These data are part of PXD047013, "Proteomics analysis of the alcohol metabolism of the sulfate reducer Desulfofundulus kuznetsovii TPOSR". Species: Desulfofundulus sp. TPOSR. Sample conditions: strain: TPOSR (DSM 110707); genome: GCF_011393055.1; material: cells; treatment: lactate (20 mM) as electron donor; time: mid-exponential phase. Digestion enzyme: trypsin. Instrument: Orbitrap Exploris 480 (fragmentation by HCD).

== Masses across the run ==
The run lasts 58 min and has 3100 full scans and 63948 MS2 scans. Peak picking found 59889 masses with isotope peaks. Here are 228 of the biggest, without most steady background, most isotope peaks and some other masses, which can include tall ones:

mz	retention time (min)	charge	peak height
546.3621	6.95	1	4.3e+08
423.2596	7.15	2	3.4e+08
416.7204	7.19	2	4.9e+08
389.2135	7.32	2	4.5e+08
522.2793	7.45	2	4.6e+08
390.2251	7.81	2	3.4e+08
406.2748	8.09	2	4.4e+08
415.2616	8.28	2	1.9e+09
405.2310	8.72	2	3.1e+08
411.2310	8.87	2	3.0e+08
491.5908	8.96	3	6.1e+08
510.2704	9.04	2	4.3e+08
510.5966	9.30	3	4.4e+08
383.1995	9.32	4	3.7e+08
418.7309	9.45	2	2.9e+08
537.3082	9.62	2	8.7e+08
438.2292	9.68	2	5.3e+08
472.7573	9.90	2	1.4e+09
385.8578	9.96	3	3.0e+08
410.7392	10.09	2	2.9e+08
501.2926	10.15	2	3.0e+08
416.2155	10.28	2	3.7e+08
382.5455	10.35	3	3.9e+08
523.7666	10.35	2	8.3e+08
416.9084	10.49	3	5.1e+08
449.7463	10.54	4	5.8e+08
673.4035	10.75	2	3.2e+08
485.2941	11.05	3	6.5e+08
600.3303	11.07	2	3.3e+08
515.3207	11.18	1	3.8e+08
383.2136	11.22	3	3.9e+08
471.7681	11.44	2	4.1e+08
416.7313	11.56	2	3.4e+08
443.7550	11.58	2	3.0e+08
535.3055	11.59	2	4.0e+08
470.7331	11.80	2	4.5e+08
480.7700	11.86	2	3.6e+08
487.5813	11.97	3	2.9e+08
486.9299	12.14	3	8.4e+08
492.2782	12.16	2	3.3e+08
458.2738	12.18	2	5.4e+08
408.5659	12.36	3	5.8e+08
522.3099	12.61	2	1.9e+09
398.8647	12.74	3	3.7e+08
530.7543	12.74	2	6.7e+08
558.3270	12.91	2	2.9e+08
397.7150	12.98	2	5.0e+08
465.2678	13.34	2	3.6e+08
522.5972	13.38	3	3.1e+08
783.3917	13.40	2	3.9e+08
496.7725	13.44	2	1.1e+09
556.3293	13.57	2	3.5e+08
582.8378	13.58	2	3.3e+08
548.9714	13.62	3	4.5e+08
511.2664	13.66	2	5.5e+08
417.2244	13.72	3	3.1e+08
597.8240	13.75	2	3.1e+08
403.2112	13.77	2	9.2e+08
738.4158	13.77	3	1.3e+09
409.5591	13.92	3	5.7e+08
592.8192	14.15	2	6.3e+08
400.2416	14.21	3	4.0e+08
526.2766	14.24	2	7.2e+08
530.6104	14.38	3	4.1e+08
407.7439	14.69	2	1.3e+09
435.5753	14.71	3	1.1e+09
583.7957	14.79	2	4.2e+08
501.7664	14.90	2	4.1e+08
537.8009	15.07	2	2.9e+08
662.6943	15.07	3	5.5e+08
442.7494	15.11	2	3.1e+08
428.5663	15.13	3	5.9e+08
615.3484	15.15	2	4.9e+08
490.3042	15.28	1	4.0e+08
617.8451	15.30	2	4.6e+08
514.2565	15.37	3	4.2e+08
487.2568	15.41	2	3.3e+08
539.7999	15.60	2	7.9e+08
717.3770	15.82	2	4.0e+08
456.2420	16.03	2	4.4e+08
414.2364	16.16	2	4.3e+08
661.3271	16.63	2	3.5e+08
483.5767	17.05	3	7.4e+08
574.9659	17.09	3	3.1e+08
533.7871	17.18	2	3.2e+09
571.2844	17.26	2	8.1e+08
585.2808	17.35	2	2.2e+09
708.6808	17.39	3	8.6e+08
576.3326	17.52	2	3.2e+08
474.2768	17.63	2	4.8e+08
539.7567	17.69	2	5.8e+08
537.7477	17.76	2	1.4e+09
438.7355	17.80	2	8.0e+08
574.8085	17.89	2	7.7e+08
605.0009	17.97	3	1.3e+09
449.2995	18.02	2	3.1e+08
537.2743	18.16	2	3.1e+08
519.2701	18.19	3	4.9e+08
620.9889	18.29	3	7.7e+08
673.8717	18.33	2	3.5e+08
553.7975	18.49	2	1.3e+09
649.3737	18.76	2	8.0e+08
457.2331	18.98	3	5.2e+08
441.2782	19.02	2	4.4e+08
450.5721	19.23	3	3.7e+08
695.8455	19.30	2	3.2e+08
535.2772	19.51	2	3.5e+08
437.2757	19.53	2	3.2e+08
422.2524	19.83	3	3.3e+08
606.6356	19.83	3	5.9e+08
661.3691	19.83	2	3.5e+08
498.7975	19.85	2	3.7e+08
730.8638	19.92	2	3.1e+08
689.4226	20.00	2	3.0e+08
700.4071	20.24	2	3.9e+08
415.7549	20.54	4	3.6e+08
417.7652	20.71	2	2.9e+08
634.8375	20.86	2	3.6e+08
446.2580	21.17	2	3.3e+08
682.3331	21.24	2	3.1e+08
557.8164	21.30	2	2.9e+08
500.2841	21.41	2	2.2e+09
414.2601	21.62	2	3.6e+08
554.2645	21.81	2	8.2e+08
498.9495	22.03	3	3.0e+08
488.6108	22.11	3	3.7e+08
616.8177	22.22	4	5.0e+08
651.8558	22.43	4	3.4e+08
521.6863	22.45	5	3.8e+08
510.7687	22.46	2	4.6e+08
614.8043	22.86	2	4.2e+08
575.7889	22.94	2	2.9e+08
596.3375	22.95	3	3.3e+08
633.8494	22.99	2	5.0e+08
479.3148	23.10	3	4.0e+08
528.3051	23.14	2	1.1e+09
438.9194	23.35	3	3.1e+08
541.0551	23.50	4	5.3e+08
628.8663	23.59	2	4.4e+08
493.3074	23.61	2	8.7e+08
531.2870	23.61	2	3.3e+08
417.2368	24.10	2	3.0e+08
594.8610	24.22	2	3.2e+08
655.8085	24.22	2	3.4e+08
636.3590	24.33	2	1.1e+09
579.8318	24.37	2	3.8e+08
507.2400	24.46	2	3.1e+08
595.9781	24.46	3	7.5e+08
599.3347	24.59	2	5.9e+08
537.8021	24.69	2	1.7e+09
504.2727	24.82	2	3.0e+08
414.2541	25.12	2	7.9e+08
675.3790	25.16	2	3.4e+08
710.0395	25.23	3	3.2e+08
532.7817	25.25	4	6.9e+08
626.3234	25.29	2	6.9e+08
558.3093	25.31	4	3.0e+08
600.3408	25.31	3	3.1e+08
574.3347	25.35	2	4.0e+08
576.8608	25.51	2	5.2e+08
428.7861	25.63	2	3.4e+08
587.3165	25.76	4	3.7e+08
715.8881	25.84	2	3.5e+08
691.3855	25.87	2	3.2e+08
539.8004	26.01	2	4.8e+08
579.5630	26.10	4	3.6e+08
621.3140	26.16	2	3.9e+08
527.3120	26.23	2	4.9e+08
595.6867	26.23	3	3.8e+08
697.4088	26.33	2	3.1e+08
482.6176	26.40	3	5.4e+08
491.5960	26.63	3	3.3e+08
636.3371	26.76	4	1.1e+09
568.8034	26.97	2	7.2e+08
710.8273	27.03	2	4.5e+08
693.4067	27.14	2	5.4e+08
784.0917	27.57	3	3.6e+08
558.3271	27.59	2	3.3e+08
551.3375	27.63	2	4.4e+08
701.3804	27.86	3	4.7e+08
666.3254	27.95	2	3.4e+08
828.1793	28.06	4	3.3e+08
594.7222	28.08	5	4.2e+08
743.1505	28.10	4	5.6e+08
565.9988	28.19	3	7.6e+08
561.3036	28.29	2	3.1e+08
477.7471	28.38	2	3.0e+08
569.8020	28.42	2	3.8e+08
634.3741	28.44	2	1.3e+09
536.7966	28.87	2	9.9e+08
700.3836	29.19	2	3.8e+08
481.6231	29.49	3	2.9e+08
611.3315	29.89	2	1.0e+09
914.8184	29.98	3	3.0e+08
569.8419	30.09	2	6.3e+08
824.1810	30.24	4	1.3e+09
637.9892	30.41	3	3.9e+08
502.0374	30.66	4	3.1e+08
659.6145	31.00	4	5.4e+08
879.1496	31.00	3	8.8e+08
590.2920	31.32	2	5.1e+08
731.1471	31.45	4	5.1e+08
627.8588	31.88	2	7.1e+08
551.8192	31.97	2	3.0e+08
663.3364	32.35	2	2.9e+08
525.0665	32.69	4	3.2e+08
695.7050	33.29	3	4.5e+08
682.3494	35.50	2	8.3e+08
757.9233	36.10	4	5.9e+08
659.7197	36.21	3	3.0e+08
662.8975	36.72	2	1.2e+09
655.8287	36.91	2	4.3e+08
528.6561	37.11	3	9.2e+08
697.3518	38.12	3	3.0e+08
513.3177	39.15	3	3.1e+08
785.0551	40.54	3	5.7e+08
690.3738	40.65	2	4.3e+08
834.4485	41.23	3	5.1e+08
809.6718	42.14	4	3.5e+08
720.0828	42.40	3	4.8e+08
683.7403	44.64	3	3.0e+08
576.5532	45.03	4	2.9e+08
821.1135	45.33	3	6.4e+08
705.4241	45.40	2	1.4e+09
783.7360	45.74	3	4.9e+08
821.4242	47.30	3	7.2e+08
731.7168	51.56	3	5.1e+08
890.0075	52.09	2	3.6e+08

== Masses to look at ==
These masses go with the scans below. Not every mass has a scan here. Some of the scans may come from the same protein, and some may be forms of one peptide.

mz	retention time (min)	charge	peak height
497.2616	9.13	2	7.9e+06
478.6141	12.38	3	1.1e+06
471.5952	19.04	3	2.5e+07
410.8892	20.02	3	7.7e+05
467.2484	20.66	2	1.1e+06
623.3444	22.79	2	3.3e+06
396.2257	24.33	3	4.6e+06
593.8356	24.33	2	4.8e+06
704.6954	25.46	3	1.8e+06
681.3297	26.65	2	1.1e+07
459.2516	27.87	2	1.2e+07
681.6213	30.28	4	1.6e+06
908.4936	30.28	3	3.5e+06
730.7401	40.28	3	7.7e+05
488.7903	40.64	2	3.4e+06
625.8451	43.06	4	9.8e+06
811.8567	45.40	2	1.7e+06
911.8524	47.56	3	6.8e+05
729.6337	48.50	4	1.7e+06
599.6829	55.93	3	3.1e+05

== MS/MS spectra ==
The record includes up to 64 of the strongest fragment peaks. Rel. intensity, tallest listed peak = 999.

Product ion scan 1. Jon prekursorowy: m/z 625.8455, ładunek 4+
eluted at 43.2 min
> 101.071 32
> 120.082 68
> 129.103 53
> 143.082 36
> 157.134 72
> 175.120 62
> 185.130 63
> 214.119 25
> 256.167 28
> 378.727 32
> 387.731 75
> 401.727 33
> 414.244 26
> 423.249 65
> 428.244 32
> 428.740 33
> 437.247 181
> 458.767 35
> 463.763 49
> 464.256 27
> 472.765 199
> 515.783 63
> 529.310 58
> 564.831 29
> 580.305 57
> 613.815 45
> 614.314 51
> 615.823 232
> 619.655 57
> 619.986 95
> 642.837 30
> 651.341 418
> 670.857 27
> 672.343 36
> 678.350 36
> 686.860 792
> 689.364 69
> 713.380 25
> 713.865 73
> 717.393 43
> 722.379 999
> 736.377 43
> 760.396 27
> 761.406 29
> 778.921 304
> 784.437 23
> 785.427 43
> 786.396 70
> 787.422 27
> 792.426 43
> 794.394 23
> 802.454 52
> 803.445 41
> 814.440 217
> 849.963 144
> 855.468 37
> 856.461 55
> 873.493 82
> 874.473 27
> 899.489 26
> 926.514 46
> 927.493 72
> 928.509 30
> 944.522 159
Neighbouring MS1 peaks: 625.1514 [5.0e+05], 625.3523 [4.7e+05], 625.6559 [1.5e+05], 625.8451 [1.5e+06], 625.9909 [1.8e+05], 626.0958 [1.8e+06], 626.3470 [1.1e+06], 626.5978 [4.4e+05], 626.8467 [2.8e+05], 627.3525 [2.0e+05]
Peak labels: y7 at 802.454; y7²⁺ at 401.727; y8 at 873.493; y8²⁺ at 437.247; y9 at 944.522; y9²⁺ at 472.765; y10²⁺ at 529.310; y11²⁺ at 564.831; b7 at 713.380; b8 at 814.440; y1-H2O at 129.103; y7-H2O at 784.437; y7-NH3 at 785.427; y8-H2O at 855.468; y8-NH3 at 856.461; y8-H2O²⁺ at 428.244; y8-NH3²⁺ at 428.740; y9-H2O at 926.514; y9-NH3 at 927.493; y9-H2O²⁺ at 463.763; y9-NH3²⁺ at 464.256; int. AAA at 214.119; int. ALA at 256.167
Match: E[+14.0157]AILASNTSALSISALAAATSR[+14.0157]PEK
Confidence: 0.20
Alternatives: E[+14.0157]AILASNTSALSISALAAATSRPE[+14.0157]K (confidence 0.15)
Localization is not certain.
Protein: 3-hydroxybutyryl-CoA dehydrogenase (SAMN02745219_00679, A0A1M6CHG4, Desulfofundulus thermosubterraneus), if the peptide is right

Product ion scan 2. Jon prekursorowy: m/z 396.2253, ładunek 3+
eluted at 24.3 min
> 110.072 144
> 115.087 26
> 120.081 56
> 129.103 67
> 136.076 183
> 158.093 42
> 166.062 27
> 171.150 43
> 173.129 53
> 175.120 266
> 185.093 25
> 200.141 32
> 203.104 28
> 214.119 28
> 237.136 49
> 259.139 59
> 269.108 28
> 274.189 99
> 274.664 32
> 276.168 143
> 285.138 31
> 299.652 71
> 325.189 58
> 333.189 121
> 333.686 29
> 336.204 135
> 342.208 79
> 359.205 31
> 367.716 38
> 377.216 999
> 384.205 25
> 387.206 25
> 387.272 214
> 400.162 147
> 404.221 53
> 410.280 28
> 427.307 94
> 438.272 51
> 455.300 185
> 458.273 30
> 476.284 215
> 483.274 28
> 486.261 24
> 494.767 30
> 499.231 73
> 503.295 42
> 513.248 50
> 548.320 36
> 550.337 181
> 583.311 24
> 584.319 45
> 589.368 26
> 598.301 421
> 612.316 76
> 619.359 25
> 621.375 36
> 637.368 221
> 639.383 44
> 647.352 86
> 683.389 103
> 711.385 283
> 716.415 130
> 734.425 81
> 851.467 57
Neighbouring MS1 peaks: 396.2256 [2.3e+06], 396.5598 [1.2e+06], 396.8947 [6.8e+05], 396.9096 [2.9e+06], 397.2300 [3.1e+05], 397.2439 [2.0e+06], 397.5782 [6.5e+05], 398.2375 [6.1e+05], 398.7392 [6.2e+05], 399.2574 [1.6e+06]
Peak labels: y1 at 175.120; y2 at 276.168; y3 at 377.216; y4 at 476.284; y5 at 589.368; y7 at 851.467; y8²⁺ at 494.767; b3 at 336.204; b4 at 483.274; b5 at 598.301; b5²⁺ at 299.652; b6 at 711.385; y1-NH3 at 158.093; y2-NH3 at 259.139; y3-H2O at 359.205; y4-H2O at 458.273; a2 at 171.150; a6 at 683.389; int. TT-H2O at 185.093; int. TT at 203.104; int. VH at 237.136; int. HF at 285.138; int. VHF at 384.205; int. HFD at 400.162; int. VHFD at 499.231; int. HFDL at 513.248; Imm-H at 110.072; Imm-F at 120.081
Match: VVHFDLVTTR
Confidence: 0.99
Protein: Ppx/GppA phosphatase (SAMN02745219_01042, A0A1M6DY34, Desulfofundulus thermosubterraneus)
Likely also present: KVNIPSYLVR (3+, m/z 396.91): y2 at 274.189; y3 at 387.272; b4 at 455.300; y4 at 550.337; y5 at 637.368; b6 at 639.383; y6 at 734.425

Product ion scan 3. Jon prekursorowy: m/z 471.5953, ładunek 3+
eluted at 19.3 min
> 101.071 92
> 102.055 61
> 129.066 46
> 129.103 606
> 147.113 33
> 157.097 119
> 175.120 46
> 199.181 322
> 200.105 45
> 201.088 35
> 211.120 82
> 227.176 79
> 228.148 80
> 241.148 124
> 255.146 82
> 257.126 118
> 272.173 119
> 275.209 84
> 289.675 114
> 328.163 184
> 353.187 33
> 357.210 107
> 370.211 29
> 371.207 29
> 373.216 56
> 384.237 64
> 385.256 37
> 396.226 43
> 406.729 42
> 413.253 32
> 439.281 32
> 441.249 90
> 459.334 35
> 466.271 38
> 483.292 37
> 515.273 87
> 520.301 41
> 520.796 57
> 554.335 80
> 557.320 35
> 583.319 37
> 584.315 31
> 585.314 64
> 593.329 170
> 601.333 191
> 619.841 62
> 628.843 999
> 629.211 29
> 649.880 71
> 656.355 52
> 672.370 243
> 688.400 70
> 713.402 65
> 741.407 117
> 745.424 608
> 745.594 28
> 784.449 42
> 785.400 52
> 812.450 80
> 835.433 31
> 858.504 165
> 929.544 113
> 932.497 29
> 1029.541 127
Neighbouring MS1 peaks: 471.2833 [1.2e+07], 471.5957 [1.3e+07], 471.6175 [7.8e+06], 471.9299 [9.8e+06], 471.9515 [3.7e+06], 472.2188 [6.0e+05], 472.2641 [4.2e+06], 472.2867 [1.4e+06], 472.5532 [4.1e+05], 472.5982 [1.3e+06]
Peak labels: y1 at 175.120; y7 at 932.497; y8 at 1029.541; y8²⁺ at 515.273; y9²⁺ at 593.329; y10²⁺ at 628.843; b2 at 157.097; b4 at 384.237; b5²⁺ at 241.148; b11²⁺ at 619.841; y9-H2O²⁺ at 584.315; a2 at 129.103; Imm-E at 102.055
Match: GVARPW[+15.9949]DVELVR
Confidence: 0.30
Protein: a variant or close relative of Carboxyl-terminal processing protease (SAMN02745219_00570, A0A1M6C2D3, Desulfofundulus thermosubterraneus), if the peptide is right

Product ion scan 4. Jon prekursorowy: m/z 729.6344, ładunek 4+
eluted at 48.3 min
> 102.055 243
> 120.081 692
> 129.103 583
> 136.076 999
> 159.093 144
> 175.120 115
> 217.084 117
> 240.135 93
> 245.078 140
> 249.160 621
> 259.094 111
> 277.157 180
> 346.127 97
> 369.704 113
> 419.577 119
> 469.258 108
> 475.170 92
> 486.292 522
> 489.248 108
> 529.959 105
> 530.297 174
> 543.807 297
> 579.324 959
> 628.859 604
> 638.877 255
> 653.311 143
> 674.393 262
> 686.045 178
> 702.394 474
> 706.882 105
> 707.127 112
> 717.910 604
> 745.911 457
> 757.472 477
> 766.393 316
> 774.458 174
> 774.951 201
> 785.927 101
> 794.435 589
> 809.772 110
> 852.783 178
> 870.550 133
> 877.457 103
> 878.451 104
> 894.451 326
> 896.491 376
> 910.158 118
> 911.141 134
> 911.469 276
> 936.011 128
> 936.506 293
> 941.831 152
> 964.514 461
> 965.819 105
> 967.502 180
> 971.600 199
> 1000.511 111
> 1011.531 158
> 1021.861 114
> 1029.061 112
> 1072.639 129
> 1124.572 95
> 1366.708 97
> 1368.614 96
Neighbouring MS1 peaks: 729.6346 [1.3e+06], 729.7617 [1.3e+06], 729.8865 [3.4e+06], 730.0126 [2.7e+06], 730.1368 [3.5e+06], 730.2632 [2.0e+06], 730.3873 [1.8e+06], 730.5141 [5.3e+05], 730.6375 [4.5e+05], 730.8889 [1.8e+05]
Peak labels: no assignments
Match: no reliable match

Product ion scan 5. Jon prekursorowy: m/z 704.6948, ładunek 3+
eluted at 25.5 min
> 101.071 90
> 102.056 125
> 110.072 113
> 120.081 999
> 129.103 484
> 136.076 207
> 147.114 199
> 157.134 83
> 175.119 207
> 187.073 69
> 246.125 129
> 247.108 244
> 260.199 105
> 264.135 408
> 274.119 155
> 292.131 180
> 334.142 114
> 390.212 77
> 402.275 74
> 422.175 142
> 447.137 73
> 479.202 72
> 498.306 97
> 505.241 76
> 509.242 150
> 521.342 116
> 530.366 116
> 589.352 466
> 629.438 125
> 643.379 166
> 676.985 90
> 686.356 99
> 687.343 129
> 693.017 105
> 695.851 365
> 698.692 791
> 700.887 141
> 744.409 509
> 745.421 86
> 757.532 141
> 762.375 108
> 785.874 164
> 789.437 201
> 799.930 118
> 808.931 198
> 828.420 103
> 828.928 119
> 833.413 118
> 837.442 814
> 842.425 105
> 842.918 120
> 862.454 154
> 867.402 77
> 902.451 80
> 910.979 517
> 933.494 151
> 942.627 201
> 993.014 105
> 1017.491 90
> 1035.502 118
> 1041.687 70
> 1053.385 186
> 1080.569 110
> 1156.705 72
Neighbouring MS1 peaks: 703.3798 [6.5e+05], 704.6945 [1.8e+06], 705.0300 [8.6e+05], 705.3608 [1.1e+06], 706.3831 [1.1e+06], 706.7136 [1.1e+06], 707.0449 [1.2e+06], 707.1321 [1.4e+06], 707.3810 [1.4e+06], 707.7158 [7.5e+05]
Peak labels: y1 at 147.114; y2 at 260.199; y4 at 402.275; y5 at 530.366; y6 at 629.438; y7 at 757.532; y9 at 942.627; y10 at 1041.687; y10²⁺ at 521.342; y11 at 1156.705; y12²⁺ at 643.379; y13²⁺ at 700.887; y14²⁺ at 744.409; y15²⁺ at 808.931; y16²⁺ at 837.442; y17²⁺ at 910.979; b2 at 292.131; y1-H2O at 129.103; y15-H2O²⁺ at 799.930; y16-H2O²⁺ at 828.420; y16-NH3²⁺ at 828.928; y17-NH3²⁺ at 902.451; b2-H2O at 274.119; b3-NH3 at 422.175; b4-NH3 at 479.202; b9-H2O at 1053.385; a1 at 101.071; a2 at 264.135; precursor-H2O³⁺ at 698.692; int. GE at 187.073; int. FGE at 334.142; int. SDED at 447.137; Imm-E at 102.056; Imm-F at 120.081; Imm-Y at 136.076
Match: QYFGESDEDVNAKVKAALK
Confidence: 0.99
Protein: Triosephosphate isomerase (tpiA, A0A1M6C4Q7, Desulfofundulus thermosubterraneus)

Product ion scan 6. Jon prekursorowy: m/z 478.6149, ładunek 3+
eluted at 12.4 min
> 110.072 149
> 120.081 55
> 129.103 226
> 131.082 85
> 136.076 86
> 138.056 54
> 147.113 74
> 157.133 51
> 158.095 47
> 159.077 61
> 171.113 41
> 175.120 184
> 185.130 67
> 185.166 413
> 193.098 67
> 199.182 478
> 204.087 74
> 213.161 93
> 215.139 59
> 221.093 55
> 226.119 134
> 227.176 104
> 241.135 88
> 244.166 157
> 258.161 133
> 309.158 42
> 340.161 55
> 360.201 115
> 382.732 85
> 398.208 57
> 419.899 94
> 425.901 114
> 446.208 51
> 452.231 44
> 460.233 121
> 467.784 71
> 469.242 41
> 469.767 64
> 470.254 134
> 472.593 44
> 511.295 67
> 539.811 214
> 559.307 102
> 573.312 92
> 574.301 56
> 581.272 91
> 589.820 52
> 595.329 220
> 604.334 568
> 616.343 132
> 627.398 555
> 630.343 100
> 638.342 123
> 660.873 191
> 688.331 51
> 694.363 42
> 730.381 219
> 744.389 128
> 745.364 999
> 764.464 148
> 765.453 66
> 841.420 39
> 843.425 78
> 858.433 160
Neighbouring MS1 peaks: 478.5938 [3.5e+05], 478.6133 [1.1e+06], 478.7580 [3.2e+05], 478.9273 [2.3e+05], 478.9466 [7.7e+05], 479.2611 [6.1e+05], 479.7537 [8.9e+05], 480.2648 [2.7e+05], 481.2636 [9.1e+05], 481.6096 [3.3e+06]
Peak labels: y1 at 175.120; y5 at 627.398; y6 at 764.464; y6²⁺ at 382.732; y8²⁺ at 467.784; y9²⁺ at 511.295; y10²⁺ at 539.811; y11²⁺ at 604.334; y12²⁺ at 660.873; b2 at 227.176; y1-NH3 at 158.095; y11-H2O²⁺ at 595.329; a2 at 199.182; Imm-H at 110.072
Match: IIEGSGLHPQVKR
Confidence: 0.99
Protein: Pyridinium-3,5-bisthiocarboxylic acid mononucleotide nickel insertion protein (larC, A0A6N7IRT5, Desulfofundulus thermobenzoicus)

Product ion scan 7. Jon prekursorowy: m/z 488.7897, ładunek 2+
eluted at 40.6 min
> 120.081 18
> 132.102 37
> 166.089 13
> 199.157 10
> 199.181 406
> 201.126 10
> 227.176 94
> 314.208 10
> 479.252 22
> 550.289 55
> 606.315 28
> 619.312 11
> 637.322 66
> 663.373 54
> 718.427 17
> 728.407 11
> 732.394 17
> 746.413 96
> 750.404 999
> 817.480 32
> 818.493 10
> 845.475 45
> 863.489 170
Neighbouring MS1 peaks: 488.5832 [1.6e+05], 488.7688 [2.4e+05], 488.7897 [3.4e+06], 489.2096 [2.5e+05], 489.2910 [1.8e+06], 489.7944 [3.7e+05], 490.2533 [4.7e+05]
Peak labels: y6 at 663.373; y7 at 750.404; y8 at 863.489; b2 at 227.176; b3 at 314.208; y2-NH3 at 201.126; y7-H2O at 732.394; y8-H2O at 845.475; a2 at 199.181
Match: ILSTDKTAK
Confidence: 0.90
Protein: DUF3794 domain-containing protein (GFC01_13330, A0A6N7IT41, Desulfofundulus thermobenzoicus)

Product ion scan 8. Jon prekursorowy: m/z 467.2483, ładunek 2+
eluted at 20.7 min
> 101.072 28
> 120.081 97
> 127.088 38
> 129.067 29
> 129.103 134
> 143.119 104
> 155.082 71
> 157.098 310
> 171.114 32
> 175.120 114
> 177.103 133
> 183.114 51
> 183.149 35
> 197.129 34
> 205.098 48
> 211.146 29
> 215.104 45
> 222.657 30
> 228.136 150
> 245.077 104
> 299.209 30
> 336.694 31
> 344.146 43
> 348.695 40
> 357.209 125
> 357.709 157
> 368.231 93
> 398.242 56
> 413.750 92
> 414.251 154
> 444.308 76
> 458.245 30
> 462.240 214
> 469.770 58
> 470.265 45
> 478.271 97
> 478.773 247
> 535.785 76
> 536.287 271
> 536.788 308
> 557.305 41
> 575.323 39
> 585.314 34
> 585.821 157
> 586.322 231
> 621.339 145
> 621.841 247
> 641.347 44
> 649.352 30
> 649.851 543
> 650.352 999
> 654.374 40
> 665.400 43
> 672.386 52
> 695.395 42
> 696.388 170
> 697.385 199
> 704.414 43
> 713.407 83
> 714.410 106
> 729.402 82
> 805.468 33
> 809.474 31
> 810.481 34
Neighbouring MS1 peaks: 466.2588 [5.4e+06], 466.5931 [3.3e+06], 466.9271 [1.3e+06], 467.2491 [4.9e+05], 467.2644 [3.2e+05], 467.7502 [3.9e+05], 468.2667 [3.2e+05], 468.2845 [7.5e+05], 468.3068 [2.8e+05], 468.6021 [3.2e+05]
Peak labels: y4 at 462.240; y5 at 575.323; y6 at 672.386; y6²⁺ at 336.694; y7 at 729.402; b2 at 205.098; y1-H2O at 129.103; y4-CH4SO at 398.242; y7-CH4SO at 665.400; a2 at 177.103; precursor-H2O²⁺ at 458.245; Imm-F at 120.081
Match: GFGPLPAM[+15.9949]K
Confidence: 0.90
Protein: Pyridinium-3,5-bisthiocarboxylic acid mononucleotide nickel insertion protein (larC, A0A6N7IRT5, Desulfofundulus thermobenzoicus)

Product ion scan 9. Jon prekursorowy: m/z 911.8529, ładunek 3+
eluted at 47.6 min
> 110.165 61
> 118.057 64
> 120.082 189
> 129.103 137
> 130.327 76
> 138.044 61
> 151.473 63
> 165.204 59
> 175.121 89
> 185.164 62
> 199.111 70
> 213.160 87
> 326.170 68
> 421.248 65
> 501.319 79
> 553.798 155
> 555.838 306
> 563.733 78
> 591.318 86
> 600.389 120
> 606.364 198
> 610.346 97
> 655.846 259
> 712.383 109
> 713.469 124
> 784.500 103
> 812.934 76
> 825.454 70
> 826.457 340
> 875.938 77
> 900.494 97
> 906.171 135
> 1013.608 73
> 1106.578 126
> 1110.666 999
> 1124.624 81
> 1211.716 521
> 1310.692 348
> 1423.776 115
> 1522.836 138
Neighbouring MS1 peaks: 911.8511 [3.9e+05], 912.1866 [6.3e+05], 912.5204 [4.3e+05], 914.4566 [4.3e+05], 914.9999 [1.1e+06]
Peak labels: y1 at 175.121; y5 at 501.319; y6 at 600.389; y7 at 713.469; y8 at 784.500; y11 at 1013.608; y12 at 1110.666; y12²⁺ at 555.838; y13 at 1211.716; y13²⁺ at 606.364; b10 at 1124.624; b11²⁺ at 591.318; b12 at 1310.692; b12²⁺ at 655.846; b13 at 1423.776; b13²⁺ at 712.383; b14 at 1522.836; b10-H2O at 1106.578; b10-H2O²⁺ at 553.798; precursor-NH3³⁺ at 906.171; int. LV-CO at 185.164; int. TP at 199.111; int. LV at 213.160; int. PVE at 326.170; Imm-F at 120.082
Match: GFPIRPVEVEGELVTPTGAAIVAALAR
Confidence: 0.90
Protein: a variant or close relative of Pyridinium-3,5-bisthiocarboxylic acid mononucleotide nickel insertion protein (larC, A0A6N7IRT5, Desulfofundulus thermobenzoicus)

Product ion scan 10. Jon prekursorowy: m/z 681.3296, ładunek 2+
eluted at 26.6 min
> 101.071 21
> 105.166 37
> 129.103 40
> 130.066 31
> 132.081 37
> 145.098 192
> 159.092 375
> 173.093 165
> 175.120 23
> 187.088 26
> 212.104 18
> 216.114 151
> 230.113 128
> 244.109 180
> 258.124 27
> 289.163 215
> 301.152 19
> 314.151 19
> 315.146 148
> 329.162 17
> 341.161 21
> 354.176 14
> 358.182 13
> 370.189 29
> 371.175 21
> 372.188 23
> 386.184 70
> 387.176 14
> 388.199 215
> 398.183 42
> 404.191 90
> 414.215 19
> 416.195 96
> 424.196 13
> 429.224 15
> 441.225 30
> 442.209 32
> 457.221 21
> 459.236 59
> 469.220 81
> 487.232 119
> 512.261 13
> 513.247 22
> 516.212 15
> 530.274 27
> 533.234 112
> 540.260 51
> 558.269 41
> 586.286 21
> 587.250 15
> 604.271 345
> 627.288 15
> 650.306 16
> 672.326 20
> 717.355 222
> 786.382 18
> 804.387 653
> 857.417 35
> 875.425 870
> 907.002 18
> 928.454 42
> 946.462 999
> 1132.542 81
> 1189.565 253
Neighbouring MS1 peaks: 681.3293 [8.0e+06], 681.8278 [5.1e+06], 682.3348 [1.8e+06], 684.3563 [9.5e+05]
Peak labels: no assignments
Match: unassigned

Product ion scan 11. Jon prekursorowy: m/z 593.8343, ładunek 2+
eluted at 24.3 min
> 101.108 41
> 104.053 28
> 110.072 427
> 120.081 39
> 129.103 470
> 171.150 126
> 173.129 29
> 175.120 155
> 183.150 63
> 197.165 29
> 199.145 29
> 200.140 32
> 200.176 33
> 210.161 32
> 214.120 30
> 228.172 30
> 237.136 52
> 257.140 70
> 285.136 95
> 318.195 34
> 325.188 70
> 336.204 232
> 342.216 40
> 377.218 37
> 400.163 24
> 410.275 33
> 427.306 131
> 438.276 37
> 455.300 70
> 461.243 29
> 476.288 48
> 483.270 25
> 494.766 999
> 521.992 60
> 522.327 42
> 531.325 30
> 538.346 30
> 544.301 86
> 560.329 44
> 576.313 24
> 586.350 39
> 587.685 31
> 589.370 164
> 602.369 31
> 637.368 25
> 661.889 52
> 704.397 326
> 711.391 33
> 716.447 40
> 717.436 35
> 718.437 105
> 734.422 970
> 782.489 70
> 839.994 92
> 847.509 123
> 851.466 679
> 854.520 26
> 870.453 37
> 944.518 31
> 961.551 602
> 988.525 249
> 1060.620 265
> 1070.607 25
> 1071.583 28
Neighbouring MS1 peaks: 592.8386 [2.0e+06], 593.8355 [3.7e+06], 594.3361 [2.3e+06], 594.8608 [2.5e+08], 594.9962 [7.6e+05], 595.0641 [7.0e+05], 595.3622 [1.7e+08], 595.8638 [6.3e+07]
Same neutral mass as scan 2, in a different charge state and at about the same time. The peaks in common include scan 2's b4, b6, y1, y3, y4, y5, y7 and y8²⁺.
Peak labels: y1 at 175.120; y3 at 377.218; y4 at 476.288; y5 at 589.370; y6 at 704.397; y7 at 851.466; y8 at 988.525; y8²⁺ at 494.766; y9²⁺ at 544.301; b2 at 199.145; b3 at 336.204; b4 at 483.270; b6 at 711.391; b3-H2O at 318.195; a2 at 171.150; int. VH at 237.136; int. HF-CO at 257.140; int. HF at 285.136; int. HFD at 400.163; Imm-H at 110.072; Imm-F at 120.081
Match: VVHFDLVTTR
Confidence: 0.99
Protein: Ppx/GppA phosphatase (SAMN02745219_01042, A0A1M6DY34, Desulfofundulus thermosubterraneus)

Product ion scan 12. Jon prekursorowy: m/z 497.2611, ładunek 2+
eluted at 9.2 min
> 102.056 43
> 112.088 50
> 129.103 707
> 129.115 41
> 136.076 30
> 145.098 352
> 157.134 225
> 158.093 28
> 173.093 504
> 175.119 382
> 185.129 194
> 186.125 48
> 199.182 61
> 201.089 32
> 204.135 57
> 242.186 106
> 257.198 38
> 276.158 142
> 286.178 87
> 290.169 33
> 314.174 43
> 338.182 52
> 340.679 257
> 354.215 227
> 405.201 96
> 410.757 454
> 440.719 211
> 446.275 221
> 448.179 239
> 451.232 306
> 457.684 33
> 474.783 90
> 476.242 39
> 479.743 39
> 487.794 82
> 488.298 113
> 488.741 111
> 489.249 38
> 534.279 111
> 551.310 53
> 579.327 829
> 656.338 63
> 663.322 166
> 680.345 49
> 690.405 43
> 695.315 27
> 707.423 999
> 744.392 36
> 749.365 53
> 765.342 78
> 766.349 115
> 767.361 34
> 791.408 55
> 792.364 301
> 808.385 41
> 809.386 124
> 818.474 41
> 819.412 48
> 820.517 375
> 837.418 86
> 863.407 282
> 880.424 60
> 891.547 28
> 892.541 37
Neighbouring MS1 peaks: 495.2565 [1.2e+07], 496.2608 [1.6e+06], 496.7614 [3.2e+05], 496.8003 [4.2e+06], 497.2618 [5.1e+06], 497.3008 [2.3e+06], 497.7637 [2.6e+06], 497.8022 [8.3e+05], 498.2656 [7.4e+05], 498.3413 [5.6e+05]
Peak labels: y1 at 175.119; y2 at 338.182; y4 at 551.310; y4²⁺ at 276.158; y5 at 680.345; y5²⁺ at 340.679; y6 at 809.386; y6²⁺ at 405.201; y7 at 880.424; y7²⁺ at 440.719; b2 at 185.129; b3 at 314.174; b6 at 656.338; b7 at 819.412; y1-NH3 at 158.093; y4-NH3 at 534.279; y5-NH3 at 663.322; y6-NH3 at 792.364; y7-NH3 at 863.407; a2 at 157.134; a3 at 286.178; a7 at 791.408; precursor-NH3²⁺ at 488.741; Imm-E at 102.056; Imm-R-NH3 at 112.088; Imm-R at 129.115; Imm-Y at 136.076
Match: LAEEGRYR
Confidence: 0.99
Protein: Endonuclease, Uma2 family (Restriction endonuclease fold) (SAMN02745219_01739, A0A1M6GHW3, Desulfofundulus thermosubterraneus)
Likely also present: TAIKKFER (2+, m/z 496.80): b2 at 173.093; y3 at 451.232; y4 at 579.327; y5 at 707.423; y7 at 891.547

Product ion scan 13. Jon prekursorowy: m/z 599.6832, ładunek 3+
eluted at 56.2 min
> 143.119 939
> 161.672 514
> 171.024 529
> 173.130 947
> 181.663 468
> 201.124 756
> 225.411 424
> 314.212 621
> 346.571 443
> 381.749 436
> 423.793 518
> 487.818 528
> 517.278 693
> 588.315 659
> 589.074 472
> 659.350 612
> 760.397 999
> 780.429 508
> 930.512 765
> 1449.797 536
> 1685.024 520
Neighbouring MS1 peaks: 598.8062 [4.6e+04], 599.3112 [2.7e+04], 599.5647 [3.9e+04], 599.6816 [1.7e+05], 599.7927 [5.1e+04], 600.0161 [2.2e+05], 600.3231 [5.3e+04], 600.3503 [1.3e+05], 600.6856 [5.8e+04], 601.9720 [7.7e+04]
Peak labels: no assignments
Match: not identified

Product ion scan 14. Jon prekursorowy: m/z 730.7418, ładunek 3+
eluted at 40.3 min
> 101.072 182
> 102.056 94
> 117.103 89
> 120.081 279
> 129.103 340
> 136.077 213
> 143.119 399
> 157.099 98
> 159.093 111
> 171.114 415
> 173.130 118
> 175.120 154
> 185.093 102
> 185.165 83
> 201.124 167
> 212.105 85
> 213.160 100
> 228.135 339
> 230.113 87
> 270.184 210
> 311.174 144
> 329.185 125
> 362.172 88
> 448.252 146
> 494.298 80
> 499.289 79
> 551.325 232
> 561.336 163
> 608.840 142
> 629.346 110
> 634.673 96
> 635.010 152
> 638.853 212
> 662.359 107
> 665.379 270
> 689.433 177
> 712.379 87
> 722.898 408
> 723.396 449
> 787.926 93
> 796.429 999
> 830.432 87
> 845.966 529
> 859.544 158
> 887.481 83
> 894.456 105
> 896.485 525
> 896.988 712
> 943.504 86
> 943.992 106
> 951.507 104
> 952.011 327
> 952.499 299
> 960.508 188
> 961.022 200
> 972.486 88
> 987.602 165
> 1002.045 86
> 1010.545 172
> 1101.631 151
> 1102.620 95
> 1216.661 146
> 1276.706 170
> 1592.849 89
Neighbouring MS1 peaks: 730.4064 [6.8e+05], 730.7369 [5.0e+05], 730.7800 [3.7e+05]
Peak labels: y1 at 175.120; y4 at 448.252; y5 at 561.336; y6 at 689.433; y8 at 859.544; y10 at 987.602; y10²⁺ at 494.298; y11 at 1101.631; y11²⁺ at 551.325; y12 at 1216.661; y12²⁺ at 608.840; y13²⁺ at 665.379; y14²⁺ at 722.898; y15²⁺ at 796.429; y16²⁺ at 845.966; y17²⁺ at 896.485; y18²⁺ at 960.508; b2 at 171.114; b3 at 270.184; b5 at 499.289; y15-NH3²⁺ at 787.926; y17-H2O²⁺ at 887.481; y18-H2O²⁺ at 951.507; y18-NH3²⁺ at 952.011; a2 at 143.119; int. TV-CO at 173.130; int. IV-CO at 185.165; int. TV at 201.124; int. QT-H2O at 212.105; int. IV at 213.160; int. VQ at 228.135; int. QT at 230.113; int. VQT-H2O at 311.174; int. VQT at 329.185; int. VFD at 362.172; Imm-Q at 101.072; Imm-F at 120.081; y14²⁺+i at 723.396; y17²⁺+i at 896.988
Match: GIVQTVFDLDNGAGLKLTTAR with an M+1 precursor
Confidence: 0.99
Protein: Carboxyl-terminal processing protease (SAMN02745219_00570, A0A1M6C2D3, Desulfofundulus thermosubterraneus)

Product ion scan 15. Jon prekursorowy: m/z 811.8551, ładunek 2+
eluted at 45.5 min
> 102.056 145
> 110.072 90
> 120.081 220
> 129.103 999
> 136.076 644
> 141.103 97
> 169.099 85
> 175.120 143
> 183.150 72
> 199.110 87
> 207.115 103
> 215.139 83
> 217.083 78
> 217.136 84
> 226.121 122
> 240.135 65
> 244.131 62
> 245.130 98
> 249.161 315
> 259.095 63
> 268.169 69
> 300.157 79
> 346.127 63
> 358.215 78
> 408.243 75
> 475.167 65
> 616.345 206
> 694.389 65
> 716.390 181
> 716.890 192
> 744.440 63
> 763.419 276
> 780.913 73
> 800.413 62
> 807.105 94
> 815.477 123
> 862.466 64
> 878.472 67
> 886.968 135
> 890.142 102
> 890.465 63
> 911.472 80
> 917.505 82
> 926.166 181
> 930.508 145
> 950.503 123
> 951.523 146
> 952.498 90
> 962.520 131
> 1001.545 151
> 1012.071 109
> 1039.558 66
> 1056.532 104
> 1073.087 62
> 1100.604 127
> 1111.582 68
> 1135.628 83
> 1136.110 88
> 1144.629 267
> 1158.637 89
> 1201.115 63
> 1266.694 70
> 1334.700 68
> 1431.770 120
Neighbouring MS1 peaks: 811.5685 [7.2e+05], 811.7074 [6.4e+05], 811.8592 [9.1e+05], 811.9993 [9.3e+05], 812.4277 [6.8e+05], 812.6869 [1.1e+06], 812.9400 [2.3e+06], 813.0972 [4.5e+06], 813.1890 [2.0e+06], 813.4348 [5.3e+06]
Peak labels: no assignments
Match: unknown

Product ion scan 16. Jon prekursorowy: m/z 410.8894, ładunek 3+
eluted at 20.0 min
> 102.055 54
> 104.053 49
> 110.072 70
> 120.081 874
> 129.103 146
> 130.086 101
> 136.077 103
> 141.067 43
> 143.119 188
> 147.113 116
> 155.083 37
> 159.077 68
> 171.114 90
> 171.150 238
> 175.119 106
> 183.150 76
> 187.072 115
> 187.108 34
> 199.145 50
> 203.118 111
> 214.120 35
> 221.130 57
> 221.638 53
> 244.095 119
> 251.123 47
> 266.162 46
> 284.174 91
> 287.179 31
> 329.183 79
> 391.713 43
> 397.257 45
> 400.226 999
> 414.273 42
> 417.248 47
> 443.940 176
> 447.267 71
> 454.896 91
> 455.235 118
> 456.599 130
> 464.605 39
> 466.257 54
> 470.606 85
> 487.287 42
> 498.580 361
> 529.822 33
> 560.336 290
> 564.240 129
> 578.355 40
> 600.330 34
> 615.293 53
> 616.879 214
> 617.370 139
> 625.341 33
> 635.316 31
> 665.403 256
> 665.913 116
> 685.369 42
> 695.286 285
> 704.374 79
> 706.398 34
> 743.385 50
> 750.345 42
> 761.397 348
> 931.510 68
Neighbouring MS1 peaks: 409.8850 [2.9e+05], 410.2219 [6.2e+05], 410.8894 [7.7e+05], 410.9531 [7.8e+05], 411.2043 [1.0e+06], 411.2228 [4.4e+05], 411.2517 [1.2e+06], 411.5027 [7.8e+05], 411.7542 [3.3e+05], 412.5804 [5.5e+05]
Peak labels: y1 at 147.113; y2 at 284.174; y3 at 397.257; y6 at 704.374; y7 at 761.397; y9 at 931.510; y9²⁺ at 466.257; b2 at 171.114; y1-H2O at 129.103; y1-NH3 at 130.086; y2-H2O at 266.162; y7-H2O at 743.385; a2 at 143.119; Imm-E at 102.055; Imm-H at 110.072; Imm-Y at 136.077
Match: LGEGIGSGYLHK
Confidence: 0.99
Protein: Ppx/GppA phosphatase (SAMN02745219_01042, A0A1M6DY34, Desulfofundulus thermosubterraneus)

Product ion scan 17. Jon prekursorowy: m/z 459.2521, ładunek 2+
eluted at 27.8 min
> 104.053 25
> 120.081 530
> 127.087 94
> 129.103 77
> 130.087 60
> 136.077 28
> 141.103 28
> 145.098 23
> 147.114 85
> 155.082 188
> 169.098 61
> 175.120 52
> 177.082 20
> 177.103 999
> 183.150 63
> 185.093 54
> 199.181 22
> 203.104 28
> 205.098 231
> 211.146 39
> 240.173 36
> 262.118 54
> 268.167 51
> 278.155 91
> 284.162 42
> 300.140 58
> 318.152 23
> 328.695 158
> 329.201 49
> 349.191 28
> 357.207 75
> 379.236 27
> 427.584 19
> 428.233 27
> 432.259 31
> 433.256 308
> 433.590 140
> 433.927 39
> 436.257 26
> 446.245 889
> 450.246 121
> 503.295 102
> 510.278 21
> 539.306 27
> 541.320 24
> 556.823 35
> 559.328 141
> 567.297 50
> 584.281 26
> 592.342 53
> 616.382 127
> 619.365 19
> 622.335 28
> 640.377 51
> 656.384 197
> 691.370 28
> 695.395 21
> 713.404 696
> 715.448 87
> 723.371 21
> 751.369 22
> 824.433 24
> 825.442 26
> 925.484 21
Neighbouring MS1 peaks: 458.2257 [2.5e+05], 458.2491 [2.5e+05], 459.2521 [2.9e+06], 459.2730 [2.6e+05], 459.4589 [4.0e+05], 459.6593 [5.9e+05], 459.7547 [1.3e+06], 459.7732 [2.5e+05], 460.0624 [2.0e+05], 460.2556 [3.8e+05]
Against scan 8, the neutral mass is about 15.99 Da lighter. Recurring here: that scan's b2. Shifted by that mass, divided by the ion's charge: scan 8's y4 to 446.245, y5 to 559.328, y6 to 656.384, y6²⁺ to 328.695, y7 to 713.404.
Peak labels: y1 at 147.114; y2 at 278.155; y3 at 349.191; y4 at 446.245; y5 at 559.328; y6 at 656.384; y6²⁺ at 328.695; y7 at 713.404; y7²⁺ at 357.207; b2 at 205.098; b3 at 262.118; y1-H2O at 129.103; y1-NH3 at 130.087; y4-H2O at 428.233; b7-H2O at 622.335; a2 at 177.103; precursor-H2O²⁺ at 450.246; int. GP-CO at 127.087; int. PA-CO at 141.103; int. GP at 155.082; int. PA at 169.098; int. PL-CO at 183.150; int. PL at 211.146; int. GPL at 268.167; int. PAM at 300.140; int. PLPA at 379.236; int. PLPAM at 510.278; Imm-M at 104.053; Imm-F at 120.081
Match: GFGPLPAMK
Confidence: 0.99
Protein: Pyridinium-3,5-bisthiocarboxylic acid mononucleotide nickel insertion protein (larC, A0A6N7IRT5, Desulfofundulus thermobenzoicus)

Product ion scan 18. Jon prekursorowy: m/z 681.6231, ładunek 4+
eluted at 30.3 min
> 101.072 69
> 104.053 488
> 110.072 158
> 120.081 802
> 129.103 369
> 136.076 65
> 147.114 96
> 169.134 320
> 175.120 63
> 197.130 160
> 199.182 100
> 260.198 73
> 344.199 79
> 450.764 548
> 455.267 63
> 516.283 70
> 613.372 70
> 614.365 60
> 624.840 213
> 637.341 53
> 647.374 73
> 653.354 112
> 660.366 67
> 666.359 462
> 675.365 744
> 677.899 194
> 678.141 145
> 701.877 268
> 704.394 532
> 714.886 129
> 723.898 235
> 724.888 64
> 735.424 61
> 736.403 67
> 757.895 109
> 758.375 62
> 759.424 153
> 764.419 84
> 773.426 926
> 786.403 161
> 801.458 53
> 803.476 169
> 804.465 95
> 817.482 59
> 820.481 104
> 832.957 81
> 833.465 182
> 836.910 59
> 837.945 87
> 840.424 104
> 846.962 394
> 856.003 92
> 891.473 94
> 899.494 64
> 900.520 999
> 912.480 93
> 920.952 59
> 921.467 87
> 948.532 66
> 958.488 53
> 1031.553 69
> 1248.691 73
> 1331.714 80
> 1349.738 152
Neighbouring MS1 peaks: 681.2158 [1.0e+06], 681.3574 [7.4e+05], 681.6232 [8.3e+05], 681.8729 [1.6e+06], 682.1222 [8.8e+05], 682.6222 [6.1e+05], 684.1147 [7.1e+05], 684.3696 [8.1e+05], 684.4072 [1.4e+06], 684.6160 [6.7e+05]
Peak labels: y1 at 147.114; y6 at 647.374; y7 at 704.394; y8 at 803.476; y9 at 900.520; y9²⁺ at 450.764; y10 at 1031.553; y10²⁺ at 516.283; b12 at 1248.691; b12²⁺ at 624.840; b13 at 1349.738; b13²⁺ at 675.365; b14²⁺ at 723.898; b15²⁺ at 773.426; b16²⁺ at 846.962; b17²⁺ at 912.480; y1-H2O at 129.103; b13-H2O at 1331.714; b13-H2O²⁺ at 666.359; b14-H2O²⁺ at 714.886; b15-H2O²⁺ at 764.419; b16-H2O²⁺ at 837.945; a2 at 101.072; int. PV-CO at 169.134; int. PV at 197.130; int. PVF at 344.199; Imm-M at 104.053; Imm-H at 110.072; Imm-F at 120.081
Match: AGVLHTLRGDVETPVFMPVGTQATVK
Confidence: 0.90
Protein: Queuine tRNA-ribosyltransferase (tgt, A0A1M6H7G1, Desulfofundulus thermosubterraneus)

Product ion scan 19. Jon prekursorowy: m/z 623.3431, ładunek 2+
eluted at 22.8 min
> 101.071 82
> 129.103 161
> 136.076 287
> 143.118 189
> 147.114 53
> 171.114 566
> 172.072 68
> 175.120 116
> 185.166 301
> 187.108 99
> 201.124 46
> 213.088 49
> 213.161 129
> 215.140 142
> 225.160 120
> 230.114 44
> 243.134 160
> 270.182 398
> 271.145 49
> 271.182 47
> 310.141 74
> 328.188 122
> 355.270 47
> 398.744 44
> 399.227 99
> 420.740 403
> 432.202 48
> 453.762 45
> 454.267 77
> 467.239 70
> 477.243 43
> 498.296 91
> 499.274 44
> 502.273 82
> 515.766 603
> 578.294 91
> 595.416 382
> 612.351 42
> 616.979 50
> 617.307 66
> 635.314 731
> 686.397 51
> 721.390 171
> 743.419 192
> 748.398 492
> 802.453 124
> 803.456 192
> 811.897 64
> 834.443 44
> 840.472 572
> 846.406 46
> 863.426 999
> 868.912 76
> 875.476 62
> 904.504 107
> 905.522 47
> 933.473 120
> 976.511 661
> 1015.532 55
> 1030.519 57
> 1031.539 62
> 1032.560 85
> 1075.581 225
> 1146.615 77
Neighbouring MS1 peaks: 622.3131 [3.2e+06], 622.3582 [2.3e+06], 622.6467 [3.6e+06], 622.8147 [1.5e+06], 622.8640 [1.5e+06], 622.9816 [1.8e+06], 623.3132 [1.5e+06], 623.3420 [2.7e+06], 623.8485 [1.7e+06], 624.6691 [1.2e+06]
Peak labels: y1 at 175.120; y4 at 477.243; y5 at 578.294; y6 at 635.314; y7 at 748.398; y8 at 863.426; y9 at 976.511; y10 at 1075.581; y11 at 1146.615; b2 at 171.114; b3 at 270.182; b5 at 498.296; y6-H2O at 617.307; y8-NH3 at 846.406; a2 at 143.118; int. VI-CO at 185.166; int. VI at 213.161; int. VID at 328.188; int. AVID at 399.227
Match: VAVIDIGTNSTR
Confidence: 0.90
Protein: Ppx/GppA phosphatase (SAMN02745219_01042, A0A1M6DY34, Desulfofundulus thermosubterraneus)

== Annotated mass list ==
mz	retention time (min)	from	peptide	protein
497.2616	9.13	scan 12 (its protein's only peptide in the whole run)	LAEEGRYR	Endonuclease, Uma2 family (Restriction endonuclease fold) (A0A1M6GHW3) (rests on one peptide)
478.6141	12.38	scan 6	IIEGSGLHPQVKR	larC
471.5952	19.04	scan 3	GVARPW[+15.9949]DVELVR (only a guess)	a variant or close relative of Carboxyl-terminal processing protease (A0A1M6C2D3), if the peptide is right
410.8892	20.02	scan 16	LGEGIGSGYLHK	Ppx/GppA phosphatase (A0A1M6DY34)
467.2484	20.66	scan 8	GFGPLPAM[+15.9949]K	larC
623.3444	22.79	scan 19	VAVIDIGTNSTR	Ppx/GppA phosphatase (A0A1M6DY34)
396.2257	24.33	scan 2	VVHFDLVTTR	Ppx/GppA phosphatase (A0A1M6DY34)
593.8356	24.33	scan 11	VVHFDLVTTR	Ppx/GppA phosphatase (A0A1M6DY34)
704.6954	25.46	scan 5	QYFGESDEDVNAKVKAALK	tpiA
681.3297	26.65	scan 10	not assigned	-
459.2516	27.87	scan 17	GFGPLPAMK	larC
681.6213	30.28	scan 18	AGVLHTLRGDVETPVFMPVGTQATVK	tgt
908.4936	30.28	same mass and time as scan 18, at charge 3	AGVLHTLRGDVETPVFMPVGTQATVK	tgt
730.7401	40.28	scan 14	GIVQTVFDLDNGAGLKLTTAR with an M+1 precursor	Carboxyl-terminal processing protease (A0A1M6C2D3)
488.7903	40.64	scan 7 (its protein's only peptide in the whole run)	ILSTDKTAK	DUF3794 domain-containing protein (A0A6N7IT41) (rests on one peptide)
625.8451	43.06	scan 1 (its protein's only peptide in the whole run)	E[+14.0157]AILASNTSALSISALAAATSR[+14.0157]PEK (only a guess)	3-hydroxybutyryl-CoA dehydrogenase (A0A1M6CHG4), if the peptide is right (rests on one peptide)
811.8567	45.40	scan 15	not assigned	-
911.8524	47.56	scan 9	GFPIRPVEVEGELVTPTGAAIVAALAR	a variant or close relative of larC
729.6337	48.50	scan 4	not assigned	-
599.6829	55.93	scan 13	not assigned	-

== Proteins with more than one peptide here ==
- Scans 2, 11, 16 and 19: 3 peptides of Ppx/GppA phosphatase (SAMN02745219_01042, A0A1M6DY34, Desulfofundulus thermosubterraneus). These scans cover residues 12-23 and 37-58 of its 310 residues.
- Scans 6, 8, 9 and 17: 3 peptides of Pyridinium-3,5-bisthiocarboxylic acid mononucleotide nickel insertion protein (larC, A0A6N7IRT5, Desulfofundulus thermobenzoicus) or of its close relatives.